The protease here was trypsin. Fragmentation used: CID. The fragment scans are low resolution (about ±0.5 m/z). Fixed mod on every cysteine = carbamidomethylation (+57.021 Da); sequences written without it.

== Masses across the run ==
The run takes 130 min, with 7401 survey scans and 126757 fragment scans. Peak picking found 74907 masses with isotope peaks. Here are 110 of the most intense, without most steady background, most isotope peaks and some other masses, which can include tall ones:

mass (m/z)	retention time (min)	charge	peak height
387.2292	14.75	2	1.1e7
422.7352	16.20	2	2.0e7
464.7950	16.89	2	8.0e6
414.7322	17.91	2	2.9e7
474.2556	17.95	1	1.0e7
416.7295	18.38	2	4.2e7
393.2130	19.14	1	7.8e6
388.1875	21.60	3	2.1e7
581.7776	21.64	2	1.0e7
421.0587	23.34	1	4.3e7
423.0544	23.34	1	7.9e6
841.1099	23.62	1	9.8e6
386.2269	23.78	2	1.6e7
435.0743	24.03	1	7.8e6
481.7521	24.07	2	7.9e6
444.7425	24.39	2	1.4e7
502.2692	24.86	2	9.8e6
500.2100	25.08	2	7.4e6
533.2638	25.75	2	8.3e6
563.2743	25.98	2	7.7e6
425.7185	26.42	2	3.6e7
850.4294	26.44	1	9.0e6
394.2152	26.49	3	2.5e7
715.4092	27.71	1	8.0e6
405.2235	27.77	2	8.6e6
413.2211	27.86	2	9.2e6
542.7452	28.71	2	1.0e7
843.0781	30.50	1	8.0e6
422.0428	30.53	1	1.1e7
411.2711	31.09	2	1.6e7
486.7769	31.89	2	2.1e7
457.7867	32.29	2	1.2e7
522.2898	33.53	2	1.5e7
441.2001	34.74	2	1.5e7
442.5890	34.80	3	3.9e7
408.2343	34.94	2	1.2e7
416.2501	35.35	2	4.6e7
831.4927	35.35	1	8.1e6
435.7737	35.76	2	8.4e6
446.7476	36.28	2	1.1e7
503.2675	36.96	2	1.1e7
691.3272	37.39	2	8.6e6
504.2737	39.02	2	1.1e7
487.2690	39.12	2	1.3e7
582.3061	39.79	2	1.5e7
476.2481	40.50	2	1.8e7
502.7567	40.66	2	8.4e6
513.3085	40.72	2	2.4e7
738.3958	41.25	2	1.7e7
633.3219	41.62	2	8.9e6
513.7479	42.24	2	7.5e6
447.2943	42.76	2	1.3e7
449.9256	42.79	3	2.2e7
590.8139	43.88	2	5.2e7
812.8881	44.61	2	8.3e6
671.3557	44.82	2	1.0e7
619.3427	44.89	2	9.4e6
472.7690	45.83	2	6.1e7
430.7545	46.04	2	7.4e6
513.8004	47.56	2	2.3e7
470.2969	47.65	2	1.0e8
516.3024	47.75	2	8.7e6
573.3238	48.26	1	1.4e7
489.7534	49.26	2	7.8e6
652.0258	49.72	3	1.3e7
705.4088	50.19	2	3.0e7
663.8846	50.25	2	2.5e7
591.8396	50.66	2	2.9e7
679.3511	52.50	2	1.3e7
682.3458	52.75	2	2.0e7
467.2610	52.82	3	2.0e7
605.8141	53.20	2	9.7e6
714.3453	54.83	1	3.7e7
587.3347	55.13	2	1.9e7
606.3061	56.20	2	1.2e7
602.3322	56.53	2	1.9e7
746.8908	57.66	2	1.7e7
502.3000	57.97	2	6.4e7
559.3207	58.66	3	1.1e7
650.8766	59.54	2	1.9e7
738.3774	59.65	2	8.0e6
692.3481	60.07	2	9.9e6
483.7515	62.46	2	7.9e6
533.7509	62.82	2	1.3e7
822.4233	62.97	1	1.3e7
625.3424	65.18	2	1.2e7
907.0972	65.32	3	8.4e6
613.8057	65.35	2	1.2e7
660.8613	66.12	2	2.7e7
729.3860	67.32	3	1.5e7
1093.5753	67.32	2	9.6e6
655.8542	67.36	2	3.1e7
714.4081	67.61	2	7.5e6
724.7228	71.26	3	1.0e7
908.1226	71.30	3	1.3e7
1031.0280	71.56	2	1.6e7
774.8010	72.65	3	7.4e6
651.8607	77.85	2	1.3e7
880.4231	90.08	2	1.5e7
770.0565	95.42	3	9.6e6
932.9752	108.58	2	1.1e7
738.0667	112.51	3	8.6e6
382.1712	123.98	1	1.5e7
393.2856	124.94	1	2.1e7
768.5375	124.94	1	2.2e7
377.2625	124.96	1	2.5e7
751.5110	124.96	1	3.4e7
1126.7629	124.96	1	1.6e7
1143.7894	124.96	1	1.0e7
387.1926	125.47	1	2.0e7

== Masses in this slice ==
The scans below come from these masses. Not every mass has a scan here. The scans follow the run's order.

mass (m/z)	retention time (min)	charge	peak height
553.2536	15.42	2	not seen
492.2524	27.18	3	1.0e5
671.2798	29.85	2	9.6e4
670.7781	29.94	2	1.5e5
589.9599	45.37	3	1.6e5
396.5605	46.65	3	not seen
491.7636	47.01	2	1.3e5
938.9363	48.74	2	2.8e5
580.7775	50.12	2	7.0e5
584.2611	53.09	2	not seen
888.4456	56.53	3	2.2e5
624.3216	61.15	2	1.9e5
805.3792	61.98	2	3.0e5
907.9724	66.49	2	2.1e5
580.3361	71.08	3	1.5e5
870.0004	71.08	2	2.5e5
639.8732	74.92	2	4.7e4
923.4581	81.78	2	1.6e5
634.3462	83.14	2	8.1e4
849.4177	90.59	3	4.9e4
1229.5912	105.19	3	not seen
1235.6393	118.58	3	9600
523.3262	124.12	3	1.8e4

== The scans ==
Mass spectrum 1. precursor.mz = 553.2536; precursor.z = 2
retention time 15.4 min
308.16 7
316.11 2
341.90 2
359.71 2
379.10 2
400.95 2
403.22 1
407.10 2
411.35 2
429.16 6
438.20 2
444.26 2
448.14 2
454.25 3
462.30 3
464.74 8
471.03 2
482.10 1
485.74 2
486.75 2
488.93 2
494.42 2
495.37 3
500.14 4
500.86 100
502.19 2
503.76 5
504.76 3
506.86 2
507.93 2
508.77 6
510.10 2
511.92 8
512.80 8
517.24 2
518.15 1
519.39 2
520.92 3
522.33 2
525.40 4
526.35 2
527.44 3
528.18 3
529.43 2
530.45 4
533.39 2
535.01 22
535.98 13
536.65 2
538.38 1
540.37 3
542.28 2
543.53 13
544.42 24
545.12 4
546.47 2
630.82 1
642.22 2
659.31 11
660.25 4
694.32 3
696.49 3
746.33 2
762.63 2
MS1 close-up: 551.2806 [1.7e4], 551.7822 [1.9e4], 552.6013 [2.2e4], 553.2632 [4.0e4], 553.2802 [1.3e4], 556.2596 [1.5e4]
Possible peptides:
1. ETESPSVDNK | likely, 75%
2. other | long shot, 25%
Peak annotations: 659.31 = y6; 660.25 = y6 isotope; 746.33 = y7

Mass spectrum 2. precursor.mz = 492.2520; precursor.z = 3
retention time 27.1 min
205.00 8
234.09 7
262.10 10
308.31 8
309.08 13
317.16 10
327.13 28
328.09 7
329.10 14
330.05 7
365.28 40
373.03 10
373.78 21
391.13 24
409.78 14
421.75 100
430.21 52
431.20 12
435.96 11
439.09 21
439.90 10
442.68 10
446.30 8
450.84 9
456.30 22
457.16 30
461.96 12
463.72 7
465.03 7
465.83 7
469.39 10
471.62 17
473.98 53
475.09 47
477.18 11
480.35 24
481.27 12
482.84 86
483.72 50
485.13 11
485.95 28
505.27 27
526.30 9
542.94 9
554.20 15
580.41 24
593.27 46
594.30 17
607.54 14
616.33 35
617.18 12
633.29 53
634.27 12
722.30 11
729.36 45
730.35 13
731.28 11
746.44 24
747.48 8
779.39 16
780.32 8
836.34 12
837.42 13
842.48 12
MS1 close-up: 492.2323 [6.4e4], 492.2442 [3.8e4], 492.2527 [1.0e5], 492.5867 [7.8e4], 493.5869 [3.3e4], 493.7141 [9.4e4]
Possible peptides:
1. RAEQMLIQNESR | near certain, 99%
Peak annotations: 421.75 = b7++; 633.29 = y5; 430.21 = y7++; 729.36 = b6; 365.28 = b6++; 616.33 = b5; 485.95 = b8++; 505.27 = y4; 746.44 = y6; 391.13 = y3; 373.78 = y6++; 607.54 = b10++; 730.35 = b6 isotope; 842.48 = b7; 634.27 = y5 isotope; 617.18 = b5 isotope; 317.16 = y5++; 262.10 = y2; 542.94 = b9++; 747.48 = y6 isotope

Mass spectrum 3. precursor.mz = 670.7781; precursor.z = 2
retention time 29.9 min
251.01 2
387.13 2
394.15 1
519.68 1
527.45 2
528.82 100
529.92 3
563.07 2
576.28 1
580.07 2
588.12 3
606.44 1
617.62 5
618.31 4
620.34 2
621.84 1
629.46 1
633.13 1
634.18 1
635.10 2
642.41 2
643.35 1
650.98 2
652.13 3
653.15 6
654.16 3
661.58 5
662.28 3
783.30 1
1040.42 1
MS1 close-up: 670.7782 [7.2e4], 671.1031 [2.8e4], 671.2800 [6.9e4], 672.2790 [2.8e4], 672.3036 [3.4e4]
Possible peptides:
1. WNEQYGEDGSR | very likely, 90%
Peak annotations: no assignments

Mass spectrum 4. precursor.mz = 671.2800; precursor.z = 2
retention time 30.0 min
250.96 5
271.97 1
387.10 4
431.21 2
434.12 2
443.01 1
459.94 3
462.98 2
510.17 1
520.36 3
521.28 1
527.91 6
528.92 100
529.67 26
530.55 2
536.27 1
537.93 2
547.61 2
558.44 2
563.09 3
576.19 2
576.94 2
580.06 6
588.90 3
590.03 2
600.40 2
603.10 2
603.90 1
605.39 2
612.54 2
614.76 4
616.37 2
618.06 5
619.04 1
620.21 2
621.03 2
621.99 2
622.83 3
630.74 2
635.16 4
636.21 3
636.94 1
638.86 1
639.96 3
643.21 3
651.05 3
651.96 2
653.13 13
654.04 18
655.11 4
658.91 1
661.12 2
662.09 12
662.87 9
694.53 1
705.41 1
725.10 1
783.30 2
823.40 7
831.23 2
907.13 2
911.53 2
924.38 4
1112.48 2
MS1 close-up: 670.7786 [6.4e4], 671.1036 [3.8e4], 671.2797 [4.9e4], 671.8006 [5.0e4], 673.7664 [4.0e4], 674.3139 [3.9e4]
Possible peptides:
1. WNEQYGEDGSR as its M+1 isotope | likely, 70%
2. other | long shot, 30%
Peak annotations: 662.09 = parent-H2O++; 563.09 = y5; 911.53 = y8

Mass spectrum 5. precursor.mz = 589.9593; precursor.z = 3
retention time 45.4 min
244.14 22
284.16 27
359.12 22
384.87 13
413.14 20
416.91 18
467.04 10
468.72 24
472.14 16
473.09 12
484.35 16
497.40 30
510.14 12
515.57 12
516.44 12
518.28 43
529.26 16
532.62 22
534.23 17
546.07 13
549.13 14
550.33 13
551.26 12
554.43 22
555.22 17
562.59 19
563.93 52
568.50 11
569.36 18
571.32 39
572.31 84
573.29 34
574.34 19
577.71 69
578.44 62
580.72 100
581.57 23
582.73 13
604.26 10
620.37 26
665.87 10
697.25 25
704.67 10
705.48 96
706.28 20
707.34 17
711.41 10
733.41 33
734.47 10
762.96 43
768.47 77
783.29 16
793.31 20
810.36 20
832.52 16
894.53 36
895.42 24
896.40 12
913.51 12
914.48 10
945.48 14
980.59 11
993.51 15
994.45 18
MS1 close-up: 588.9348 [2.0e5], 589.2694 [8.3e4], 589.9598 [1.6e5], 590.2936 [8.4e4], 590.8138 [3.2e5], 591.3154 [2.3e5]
Possible peptides:
1. HAGEGQGGEIVFGGIDPK | very likely, 90%
Peak annotations: 705.48 = b15++; 762.96 = b16++; 518.28 = b11++; 733.41 = y7; 620.37 = b13++ or b7-NH3; 468.72 = b10++; 244.14 = y2; 359.12 = y3; 416.91 = y8++; 832.52 = y8; 529.26 = y5; 472.14 = y4; 945.48 = y9; 734.47 = y7 isotope

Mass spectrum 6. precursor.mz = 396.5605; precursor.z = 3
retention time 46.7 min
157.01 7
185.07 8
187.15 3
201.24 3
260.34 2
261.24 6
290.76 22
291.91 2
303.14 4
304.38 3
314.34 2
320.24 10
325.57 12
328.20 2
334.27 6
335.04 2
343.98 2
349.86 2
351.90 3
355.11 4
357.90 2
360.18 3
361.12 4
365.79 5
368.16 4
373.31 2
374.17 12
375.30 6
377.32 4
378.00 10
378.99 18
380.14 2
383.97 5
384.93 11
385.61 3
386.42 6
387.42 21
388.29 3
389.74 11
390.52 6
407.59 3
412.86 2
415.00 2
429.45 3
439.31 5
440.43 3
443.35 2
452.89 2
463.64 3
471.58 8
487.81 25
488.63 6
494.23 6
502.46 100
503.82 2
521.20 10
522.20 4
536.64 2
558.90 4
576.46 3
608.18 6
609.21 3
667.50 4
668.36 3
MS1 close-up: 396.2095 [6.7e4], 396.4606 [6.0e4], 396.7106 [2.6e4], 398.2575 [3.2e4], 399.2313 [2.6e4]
Possible peptides:
1. ALVHVFFAQR | near certain, 99%
Peak annotations: 502.46 = y8++; 374.17 = y3; 521.20 = y4; 185.07 = b2; 303.14 = y2; 667.50 = b6; 522.20 = y4 isotope

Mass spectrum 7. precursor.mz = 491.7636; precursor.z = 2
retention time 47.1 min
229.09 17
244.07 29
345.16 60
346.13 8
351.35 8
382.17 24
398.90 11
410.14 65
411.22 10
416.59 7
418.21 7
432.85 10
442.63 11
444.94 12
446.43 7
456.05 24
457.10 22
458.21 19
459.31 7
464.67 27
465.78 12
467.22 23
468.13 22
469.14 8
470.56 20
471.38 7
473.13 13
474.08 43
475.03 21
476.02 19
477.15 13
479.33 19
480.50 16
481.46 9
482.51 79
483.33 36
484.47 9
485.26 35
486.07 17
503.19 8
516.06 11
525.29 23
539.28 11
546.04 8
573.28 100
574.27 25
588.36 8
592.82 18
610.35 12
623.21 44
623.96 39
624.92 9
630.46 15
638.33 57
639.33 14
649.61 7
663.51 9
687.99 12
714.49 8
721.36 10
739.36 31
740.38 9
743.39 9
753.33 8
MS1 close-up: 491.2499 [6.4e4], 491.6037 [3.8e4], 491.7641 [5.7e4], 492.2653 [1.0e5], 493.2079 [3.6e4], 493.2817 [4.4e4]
Possible peptides:
1. [-17.0265]-QQGLDITPK | very likely, 95%
Peak annotations: 573.28 = y5; 482.51 = parent-H2O++; 410.14 = b4; 345.16 = y3; 638.33 = b6; 739.36 = b7; 244.07 = y2; 574.27 = y5 isotope; 458.21 = y4; 639.33 = b6 isotope; 411.22 = b4 isotope; 743.39 = y7; 740.38 = b7 isotope; 459.31 = y4 isotope

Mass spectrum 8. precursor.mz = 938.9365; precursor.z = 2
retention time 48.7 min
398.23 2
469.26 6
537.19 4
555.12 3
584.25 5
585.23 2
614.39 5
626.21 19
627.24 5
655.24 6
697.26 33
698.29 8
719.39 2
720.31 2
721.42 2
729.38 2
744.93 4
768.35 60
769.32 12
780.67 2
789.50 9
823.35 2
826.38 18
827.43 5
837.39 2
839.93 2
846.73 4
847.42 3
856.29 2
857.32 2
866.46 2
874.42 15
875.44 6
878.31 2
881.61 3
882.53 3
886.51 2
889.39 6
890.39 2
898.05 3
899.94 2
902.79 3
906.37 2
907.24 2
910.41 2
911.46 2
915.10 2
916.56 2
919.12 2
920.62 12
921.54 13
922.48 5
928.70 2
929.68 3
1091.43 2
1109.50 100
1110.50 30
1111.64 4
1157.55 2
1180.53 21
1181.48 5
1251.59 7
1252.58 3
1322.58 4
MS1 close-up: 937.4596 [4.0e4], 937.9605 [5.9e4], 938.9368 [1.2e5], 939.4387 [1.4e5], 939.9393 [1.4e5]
Possible peptides:
1. [+42.0106]-AADPSAAAAPADPDGPDAVR | near certain, 99%
Peak annotations: 1109.50 = y11; 768.35 = b9; 697.26 = b8; 1110.50 = y11 isotope; 1180.53 = y12; 626.21 = b7; 826.38 = y8; 769.32 = b9 isotope; 789.50 = y17++; 698.29 = b8 isotope; 1251.59 = y13; 1181.48 = y12 isotope; 614.39 = y6; 627.24 = b7 isotope; 827.43 = y8 isotope; 537.19 = b6-H2O; 1322.58 = y14; 882.53 = y19++; 1252.58 = y13 isotope; 555.12 = b6; 847.42 = b10-H2O; 1091.43 = y11-H2O; 729.38 = y7

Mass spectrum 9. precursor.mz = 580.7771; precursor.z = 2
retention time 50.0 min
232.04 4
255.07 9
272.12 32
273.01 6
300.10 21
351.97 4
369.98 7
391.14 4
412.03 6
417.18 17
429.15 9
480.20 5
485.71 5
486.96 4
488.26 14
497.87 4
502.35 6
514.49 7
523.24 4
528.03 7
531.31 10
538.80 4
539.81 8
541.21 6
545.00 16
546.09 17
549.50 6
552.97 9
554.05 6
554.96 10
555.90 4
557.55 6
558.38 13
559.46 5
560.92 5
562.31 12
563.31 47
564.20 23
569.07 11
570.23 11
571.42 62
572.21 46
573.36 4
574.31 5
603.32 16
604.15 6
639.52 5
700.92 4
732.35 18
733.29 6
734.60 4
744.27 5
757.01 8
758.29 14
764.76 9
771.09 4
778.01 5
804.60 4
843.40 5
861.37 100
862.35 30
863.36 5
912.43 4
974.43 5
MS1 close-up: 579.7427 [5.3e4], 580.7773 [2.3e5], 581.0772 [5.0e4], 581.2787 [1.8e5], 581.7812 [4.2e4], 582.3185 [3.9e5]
Possible peptides:
1. WIEEWNAGR | near certain, 99%
Peak annotations: 861.37 = y7; 571.42 = parent-H2O++; 272.12 = a2; 862.35 = y7 isotope; 300.10 = b2; 732.35 = y6; 417.18 = y4; 603.32 = y5; 558.38 = b4; 429.15 = b3; 604.15 = y5 isotope; 733.29 = y6 isotope; 974.43 = y8; 559.46 = b4 isotope; 744.27 = b5; 843.40 = y7-H2O; 232.04 = y2; 912.43 = b7-NH3

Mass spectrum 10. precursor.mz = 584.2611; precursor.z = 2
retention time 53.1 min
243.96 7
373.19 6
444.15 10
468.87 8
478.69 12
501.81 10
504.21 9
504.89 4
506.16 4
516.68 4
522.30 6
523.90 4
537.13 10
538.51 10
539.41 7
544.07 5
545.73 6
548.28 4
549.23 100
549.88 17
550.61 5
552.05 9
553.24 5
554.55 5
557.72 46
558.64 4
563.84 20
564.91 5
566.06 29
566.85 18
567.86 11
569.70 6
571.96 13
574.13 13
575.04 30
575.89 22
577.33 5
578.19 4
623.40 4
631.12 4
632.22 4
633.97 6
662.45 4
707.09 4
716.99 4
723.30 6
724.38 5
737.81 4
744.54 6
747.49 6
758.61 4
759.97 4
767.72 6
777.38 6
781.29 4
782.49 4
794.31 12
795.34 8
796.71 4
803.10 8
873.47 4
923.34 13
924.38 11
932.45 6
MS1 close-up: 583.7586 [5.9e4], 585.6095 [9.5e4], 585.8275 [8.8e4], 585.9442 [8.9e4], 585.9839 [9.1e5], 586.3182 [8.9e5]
Possible peptides: no reliable match

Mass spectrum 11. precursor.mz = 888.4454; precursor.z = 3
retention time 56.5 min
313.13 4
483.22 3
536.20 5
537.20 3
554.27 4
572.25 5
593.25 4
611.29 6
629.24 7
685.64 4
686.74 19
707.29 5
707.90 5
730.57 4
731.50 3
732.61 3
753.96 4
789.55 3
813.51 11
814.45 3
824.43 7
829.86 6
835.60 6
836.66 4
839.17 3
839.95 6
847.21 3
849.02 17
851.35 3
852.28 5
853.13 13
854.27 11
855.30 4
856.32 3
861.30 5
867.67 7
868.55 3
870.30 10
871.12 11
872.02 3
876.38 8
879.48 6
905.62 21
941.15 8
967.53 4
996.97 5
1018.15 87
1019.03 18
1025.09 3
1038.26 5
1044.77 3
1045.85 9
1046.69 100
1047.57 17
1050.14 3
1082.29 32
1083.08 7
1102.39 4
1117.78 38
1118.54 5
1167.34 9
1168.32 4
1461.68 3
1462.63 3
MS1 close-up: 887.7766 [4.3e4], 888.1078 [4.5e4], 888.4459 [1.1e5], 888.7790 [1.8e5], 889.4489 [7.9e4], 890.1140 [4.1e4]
Possible peptides:
1. ASTAVAAGPGAIAPDAPAVHAPVM[+15.9949]AYDR | very likely, 90%
Peak annotations: 1046.69 = y21++; 1018.15 = y20++; 1117.78 = y23++; 1082.29 = y22++; 905.62 = y17++; 849.02 = y16++; 813.51 = y15++; 1167.34 = y24++; 941.15 = y18++; 629.24 = b8; 611.29 = b8-H2O; 707.29 = y13++; 572.25 = b7; 996.97 = b23++; 313.13 = b4-H2O; 554.27 = b7-H2O; 967.53 = b12; 483.22 = b6-H2O

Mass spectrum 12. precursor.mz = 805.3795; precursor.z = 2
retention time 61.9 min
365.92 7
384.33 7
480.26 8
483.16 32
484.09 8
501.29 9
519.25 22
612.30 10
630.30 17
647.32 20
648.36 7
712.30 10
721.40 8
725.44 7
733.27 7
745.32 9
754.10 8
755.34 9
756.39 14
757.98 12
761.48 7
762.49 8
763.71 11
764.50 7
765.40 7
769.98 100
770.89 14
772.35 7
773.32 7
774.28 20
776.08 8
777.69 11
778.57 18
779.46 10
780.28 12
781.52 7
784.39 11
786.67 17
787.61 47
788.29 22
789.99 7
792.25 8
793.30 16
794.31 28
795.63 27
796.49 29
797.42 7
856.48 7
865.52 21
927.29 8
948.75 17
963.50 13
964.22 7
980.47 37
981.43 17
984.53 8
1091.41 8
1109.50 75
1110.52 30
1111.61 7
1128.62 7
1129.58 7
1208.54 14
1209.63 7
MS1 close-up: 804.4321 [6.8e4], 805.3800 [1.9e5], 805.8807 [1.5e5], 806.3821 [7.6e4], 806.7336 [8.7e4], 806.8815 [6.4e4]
Possible peptides:
1. EGTNVEDAFQCIVK | near certain, 99%
Peak annotations: 1109.50 = y9; 980.47 = y8; 483.16 = b5-H2O; 1110.52 = y9 isotope; 796.49 = parent-H2O++; 794.31 = y6; 788.29 = a8; 519.25 = y4; 865.52 = y7; 647.32 = y5; 630.30 = b6 or y5-NH3; 981.43 = y8 isotope; 1208.54 = y10; 963.50 = b9 or y8-NH3; 712.30 = y12++; 612.30 = b6-H2O; 745.32 = b7; 501.29 = b5 or y4-H2O; 1091.41 = b10; 1209.63 = y10 isotope; 648.36 = y5 isotope

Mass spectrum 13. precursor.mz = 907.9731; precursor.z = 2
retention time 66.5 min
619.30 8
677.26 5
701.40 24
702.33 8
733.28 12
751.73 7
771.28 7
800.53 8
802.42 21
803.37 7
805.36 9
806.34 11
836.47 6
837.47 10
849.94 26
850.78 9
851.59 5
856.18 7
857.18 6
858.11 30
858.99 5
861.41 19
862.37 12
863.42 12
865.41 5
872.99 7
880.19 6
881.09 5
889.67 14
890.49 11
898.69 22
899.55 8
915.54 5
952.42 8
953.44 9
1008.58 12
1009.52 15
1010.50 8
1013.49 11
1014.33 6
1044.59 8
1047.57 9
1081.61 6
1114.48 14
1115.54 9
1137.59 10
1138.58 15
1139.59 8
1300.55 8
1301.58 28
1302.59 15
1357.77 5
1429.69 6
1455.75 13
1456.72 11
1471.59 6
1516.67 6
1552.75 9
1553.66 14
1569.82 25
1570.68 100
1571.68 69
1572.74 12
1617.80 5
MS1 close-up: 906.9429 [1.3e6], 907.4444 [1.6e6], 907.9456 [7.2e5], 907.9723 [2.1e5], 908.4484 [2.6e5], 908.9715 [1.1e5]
Possible peptides:
1. DQDVELAELTPTTAALK | near certain, 99%
Peak annotations: 701.40 = y7; 802.42 = y8; 1114.48 = b10; 1013.49 = b9; 1044.59 = y10; 702.33 = y7 isotope; 803.37 = y8 isotope; 771.28 = b7; 1014.33 = b9 isotope; 1357.77 = y13; 915.54 = y9

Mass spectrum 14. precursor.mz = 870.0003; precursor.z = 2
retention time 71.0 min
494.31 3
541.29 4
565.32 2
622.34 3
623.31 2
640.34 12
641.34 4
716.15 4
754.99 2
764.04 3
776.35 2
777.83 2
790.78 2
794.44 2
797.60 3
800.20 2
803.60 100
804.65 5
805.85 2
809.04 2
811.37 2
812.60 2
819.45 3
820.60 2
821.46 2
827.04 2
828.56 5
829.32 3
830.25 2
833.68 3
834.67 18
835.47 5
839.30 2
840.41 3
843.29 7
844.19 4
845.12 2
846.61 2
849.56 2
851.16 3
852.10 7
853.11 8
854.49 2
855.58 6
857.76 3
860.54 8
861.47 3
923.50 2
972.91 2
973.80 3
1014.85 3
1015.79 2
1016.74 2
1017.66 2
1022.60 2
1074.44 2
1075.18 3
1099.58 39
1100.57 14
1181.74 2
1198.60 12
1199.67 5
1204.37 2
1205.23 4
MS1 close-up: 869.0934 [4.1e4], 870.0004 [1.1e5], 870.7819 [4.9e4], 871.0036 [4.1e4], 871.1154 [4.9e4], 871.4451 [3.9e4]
Possible peptides:
1. VLQSLVPILDQSVAEK | very likely, 90%
Peak annotations: 1099.58 = y10; 1100.57 = y10 isotope; 1198.60 = y11; 640.34 = b6; 860.54 = parent-H2O++; 1199.67 = y11 isotope; 641.34 = b6 isotope; 541.29 = b5; 622.34 = b6-H2O; 776.35 = y7

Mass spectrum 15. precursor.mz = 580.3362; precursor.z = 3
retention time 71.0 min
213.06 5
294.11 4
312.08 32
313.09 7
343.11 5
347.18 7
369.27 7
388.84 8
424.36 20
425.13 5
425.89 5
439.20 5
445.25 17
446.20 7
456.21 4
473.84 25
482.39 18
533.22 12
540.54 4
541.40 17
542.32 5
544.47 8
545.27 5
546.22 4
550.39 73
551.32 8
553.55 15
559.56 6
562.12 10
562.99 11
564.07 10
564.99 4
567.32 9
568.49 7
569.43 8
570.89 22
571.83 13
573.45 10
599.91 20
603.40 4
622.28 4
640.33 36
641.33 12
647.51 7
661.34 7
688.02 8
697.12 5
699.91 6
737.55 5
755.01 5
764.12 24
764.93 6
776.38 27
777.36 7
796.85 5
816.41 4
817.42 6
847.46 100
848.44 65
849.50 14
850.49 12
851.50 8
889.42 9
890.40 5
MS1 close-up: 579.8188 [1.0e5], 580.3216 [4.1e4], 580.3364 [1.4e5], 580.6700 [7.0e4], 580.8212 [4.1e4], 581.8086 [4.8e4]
Possible peptides:
1. VLQSLVPILDQSVAEK | near certain, 99%
Peak annotations: 550.39 = y10++; 640.33 = b6; 776.38 = y7; 764.12 = y14++; 599.91 = y11++; 482.39 = b9++; 541.40 = b5 or y10-H2O++; 445.25 = y8++; 533.22 = y5; 641.33 = b6 isotope; 889.42 = y8; 388.84 = y7++; 347.18 = y3; 777.36 = y7 isotope; 661.34 = y6; 699.91 = y13++; 213.06 = b2; 890.40 = y8 isotope; 737.55 = b7

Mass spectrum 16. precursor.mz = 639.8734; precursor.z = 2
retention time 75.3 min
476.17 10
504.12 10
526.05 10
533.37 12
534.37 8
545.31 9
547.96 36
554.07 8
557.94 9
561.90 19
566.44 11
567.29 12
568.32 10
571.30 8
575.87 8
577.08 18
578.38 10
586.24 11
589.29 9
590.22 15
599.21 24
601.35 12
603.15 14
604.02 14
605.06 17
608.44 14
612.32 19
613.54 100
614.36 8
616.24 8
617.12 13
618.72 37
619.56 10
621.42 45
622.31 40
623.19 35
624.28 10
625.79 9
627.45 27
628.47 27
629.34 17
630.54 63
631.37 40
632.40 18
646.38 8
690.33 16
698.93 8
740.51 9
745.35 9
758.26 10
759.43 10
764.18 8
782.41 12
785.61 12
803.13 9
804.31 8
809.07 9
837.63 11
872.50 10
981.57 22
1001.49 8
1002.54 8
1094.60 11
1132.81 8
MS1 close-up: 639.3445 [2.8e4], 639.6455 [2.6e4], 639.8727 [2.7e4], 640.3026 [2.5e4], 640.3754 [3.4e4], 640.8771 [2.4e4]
Possible peptides:
1. ALLGSFLTTLSR | very likely, 90%
Peak annotations: 630.54 = parent-H2O++; 547.96 = y10++; 981.57 = y9; 577.08 = y5; 690.33 = y6; 1094.60 = y10; 476.17 = y4; 589.29 = b6; 571.30 = b6-H2O

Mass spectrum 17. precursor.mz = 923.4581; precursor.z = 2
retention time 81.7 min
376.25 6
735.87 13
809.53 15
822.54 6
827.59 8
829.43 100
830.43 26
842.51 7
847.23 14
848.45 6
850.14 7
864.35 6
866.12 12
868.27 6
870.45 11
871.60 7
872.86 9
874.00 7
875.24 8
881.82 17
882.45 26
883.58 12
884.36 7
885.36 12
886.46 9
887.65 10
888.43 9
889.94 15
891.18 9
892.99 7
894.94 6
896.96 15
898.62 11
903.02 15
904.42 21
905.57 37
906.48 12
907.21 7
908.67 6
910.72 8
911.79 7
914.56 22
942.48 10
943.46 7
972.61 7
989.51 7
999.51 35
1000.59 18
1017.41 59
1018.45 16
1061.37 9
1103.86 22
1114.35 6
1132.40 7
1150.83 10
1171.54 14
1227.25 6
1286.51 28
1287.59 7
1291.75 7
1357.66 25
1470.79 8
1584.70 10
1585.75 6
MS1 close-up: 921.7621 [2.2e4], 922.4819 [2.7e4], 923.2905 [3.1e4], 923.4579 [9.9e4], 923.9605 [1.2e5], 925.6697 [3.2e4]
Possible peptides:
1. DLFLADGDGLPEELVDK | near certain, 99%
Peak annotations: 829.43 = y7; 1017.41 = b10; 999.51 = y9; 1286.51 = y12; 830.43 = y7 isotope; 1357.66 = y13; 914.56 = parent-H2O++; 904.42 = b9; 1000.59 = y9 isotope; 1018.45 = b10 isotope; 809.53 = y15++; 847.23 = b8; 1171.54 = y11; 735.87 = y14++; 866.12 = y16++; 1584.70 = b15; 942.48 = y8; 1470.79 = y14; 1287.59 = y12 isotope; 943.46 = y8 isotope; 989.51 = a10; 376.25 = b3; 1585.75 = b15 isotope

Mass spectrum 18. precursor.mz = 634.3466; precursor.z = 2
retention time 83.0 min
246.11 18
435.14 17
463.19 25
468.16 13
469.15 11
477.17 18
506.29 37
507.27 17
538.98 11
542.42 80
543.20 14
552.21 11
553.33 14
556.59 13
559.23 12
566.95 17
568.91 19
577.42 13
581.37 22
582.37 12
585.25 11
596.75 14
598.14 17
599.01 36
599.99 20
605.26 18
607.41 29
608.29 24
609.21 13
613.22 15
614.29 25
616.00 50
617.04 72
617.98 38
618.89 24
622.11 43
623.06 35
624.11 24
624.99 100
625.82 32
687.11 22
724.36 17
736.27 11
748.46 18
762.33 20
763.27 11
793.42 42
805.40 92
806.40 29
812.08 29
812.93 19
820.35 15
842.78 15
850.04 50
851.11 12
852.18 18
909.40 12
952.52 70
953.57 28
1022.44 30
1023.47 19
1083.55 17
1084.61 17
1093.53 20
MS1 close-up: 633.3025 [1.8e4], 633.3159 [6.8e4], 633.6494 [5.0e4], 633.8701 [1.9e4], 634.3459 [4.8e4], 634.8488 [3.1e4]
Possible peptides:
1. LAMFGLEFLAR | near certain, 99%
Peak annotations: 624.99 = parent-H2O++; 805.40 = y7; 542.42 = y9++; 952.52 = y8; 506.29 = y4; 1022.44 = b9; 806.40 = y7 isotope; 953.57 = y8 isotope; 463.19 = b4; 762.33 = b7; 1093.53 = b10; 1023.47 = b9 isotope; 748.46 = y6; 605.26 = a6; 246.11 = y2; 507.27 = y4 isotope; 1083.55 = y9; 435.14 = a4; 909.40 = b8; 763.27 = b7 isotope

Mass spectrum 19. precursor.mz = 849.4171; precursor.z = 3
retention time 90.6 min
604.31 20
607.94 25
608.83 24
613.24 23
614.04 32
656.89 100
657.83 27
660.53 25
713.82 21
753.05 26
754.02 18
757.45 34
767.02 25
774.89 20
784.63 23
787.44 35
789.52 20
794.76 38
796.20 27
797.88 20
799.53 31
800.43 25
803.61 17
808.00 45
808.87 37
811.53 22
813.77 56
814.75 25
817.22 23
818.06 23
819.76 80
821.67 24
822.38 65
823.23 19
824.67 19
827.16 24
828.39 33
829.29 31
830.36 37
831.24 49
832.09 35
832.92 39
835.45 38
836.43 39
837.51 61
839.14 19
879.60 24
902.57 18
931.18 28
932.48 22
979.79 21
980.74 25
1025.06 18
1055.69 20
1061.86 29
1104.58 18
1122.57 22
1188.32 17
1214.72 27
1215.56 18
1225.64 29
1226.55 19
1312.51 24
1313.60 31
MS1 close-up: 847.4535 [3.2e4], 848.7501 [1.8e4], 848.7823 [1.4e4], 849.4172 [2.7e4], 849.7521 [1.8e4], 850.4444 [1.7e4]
Possible peptides:
1. AALCSLATLMSISPNDTFVEFEK as its M+2 isotope | toss-up, 50%
2. other | toss-up, 50%
Peak annotations: 656.89 = y11++; 822.38 = y14++; 1225.64 = y10; 1061.86 = b20++; 607.94 = b12-H2O++; 660.53 = b13++; 1312.51 = y11; 713.82 = y12++; 1226.55 = y10 isotope

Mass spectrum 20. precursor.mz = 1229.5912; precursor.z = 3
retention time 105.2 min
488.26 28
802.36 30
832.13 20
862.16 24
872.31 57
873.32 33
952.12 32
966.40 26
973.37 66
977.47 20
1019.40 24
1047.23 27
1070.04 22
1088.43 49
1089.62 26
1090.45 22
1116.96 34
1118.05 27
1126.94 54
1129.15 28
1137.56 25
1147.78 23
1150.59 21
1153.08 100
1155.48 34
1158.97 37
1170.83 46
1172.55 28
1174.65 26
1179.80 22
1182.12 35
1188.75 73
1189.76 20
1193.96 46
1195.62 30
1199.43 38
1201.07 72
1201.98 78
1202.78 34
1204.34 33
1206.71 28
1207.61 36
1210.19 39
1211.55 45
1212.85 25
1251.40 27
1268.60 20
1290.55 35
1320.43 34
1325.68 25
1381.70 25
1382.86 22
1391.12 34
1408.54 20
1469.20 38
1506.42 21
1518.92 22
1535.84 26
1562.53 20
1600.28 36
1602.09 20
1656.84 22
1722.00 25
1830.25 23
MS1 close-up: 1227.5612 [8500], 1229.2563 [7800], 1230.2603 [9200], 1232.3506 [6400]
Possible peptides:
1. SWNAQQAGAAAVLIADTVDEQLLTMDTPEASPDTR as its M+1 isotope | toss-up, 50%
2. SWNAQQAGAAAVLIADTVDEQ[+0.9840]LLTMDTPEASPDTR | long shot, 10%
3. other | toss-up, 40%
A deamidated peptide is hard to tell from a heavier isotope of the unmodified one.
Peak annotations (best match): 1153.08 = y21++; 973.37 = y9; 872.31 = y8; 1126.94 = b22++; 1088.43 = y10; 1290.55 = b25-H2O++; 1155.48 = b12; 1320.43 = y12; 873.32 = y8 isotope; 488.26 = y4; 1089.62 = y10 isotope; 1174.65 = b23-H2O++; 1381.70 = b14; 1137.56 = b12-H2O; 1382.86 = b14 isotope; 1268.60 = b13

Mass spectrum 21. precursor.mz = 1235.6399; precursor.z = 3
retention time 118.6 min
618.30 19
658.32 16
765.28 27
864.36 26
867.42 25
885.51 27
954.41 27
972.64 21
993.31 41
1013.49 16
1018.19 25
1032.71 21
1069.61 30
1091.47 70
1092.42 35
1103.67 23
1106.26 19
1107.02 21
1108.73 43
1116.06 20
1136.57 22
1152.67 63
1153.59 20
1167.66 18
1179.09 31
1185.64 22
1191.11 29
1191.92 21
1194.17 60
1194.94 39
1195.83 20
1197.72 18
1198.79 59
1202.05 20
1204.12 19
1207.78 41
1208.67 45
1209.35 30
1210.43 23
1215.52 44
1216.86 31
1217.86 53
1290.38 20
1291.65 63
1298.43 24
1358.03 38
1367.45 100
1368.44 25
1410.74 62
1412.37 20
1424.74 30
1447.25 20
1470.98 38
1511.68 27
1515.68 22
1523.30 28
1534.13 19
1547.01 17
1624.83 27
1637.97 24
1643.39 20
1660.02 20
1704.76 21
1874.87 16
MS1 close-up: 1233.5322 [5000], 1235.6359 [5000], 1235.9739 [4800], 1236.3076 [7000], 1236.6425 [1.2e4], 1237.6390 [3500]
Possible peptides:
1. TGSVTIVGAVSPPGGDFSDPVTSATLSIVQVFWGLDK | very likely, 90%
Peak annotations: 1367.45 = y26++; 1091.47 = y9; 1291.65 = y11; 1410.74 = y27++; 1198.79 = b26-H2O++; 1207.78 = b26++; 1470.98 = b31++; 1092.42 = y9 isotope; 1069.61 = b12; 885.51 = b10; 765.28 = y6; 954.41 = b11-H2O; 864.36 = y7; 867.42 = b10-H2O; 1412.37 = b30-H2O++; 1204.12 = y22-H2O++; 618.30 = y5; 658.32 = b7

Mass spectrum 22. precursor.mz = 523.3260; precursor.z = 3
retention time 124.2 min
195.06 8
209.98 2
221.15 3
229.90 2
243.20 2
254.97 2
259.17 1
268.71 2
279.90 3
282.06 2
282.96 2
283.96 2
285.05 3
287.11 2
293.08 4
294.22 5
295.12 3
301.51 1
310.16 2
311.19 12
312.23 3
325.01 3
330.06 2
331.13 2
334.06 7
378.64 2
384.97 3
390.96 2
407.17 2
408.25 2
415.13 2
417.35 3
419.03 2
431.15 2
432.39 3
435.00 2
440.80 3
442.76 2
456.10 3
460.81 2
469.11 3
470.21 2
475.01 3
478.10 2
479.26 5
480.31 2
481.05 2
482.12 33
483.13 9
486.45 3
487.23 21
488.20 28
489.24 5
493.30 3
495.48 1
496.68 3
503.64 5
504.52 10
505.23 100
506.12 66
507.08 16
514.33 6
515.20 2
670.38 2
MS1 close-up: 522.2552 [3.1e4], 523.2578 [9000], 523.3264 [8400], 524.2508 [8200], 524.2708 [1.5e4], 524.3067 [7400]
Possible peptides: no reliable match

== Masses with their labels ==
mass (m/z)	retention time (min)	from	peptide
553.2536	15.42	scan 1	ETESPSVDNK (uncertain)
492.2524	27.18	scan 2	RAEQMLIQNESR
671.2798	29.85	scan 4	WNEQYGEDGSR as its M+1 isotope (uncertain)
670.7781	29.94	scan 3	WNEQYGEDGSR
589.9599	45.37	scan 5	HAGEGQGGEIVFGGIDPK
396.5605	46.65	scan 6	ALVHVFFAQR
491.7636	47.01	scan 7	[-17.0265]-QQGLDITPK
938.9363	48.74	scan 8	[+42.0106]-AADPSAAAAPADPDGPDAVR
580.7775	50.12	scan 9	WIEEWNAGR
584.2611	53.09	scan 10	unknown
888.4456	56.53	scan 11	ASTAVAAGPGAIAPDAPAVHAPVM[+15.9949]AYDR
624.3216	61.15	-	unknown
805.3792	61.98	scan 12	EGTNVEDAFQCIVK
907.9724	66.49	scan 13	DQDVELAELTPTTAALK
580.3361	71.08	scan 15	VLQSLVPILDQSVAEK
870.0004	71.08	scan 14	VLQSLVPILDQSVAEK
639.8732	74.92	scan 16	ALLGSFLTTLSR
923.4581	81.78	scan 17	DLFLADGDGLPEELVDK
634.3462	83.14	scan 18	LAMFGLEFLAR
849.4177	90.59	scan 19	AALCSLATLMSISPNDTFVEFEK as its M+2 isotope (only a guess)
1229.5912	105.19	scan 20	SWNAQQAGAAAVLIADTVDEQLLTMDTPEASPDTR as its M+1 isotope (only a guess)
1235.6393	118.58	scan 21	TGSVTIVGAVSPPGGDFSDPVTSATLSIVQVFWGLDK
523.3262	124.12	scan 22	unknown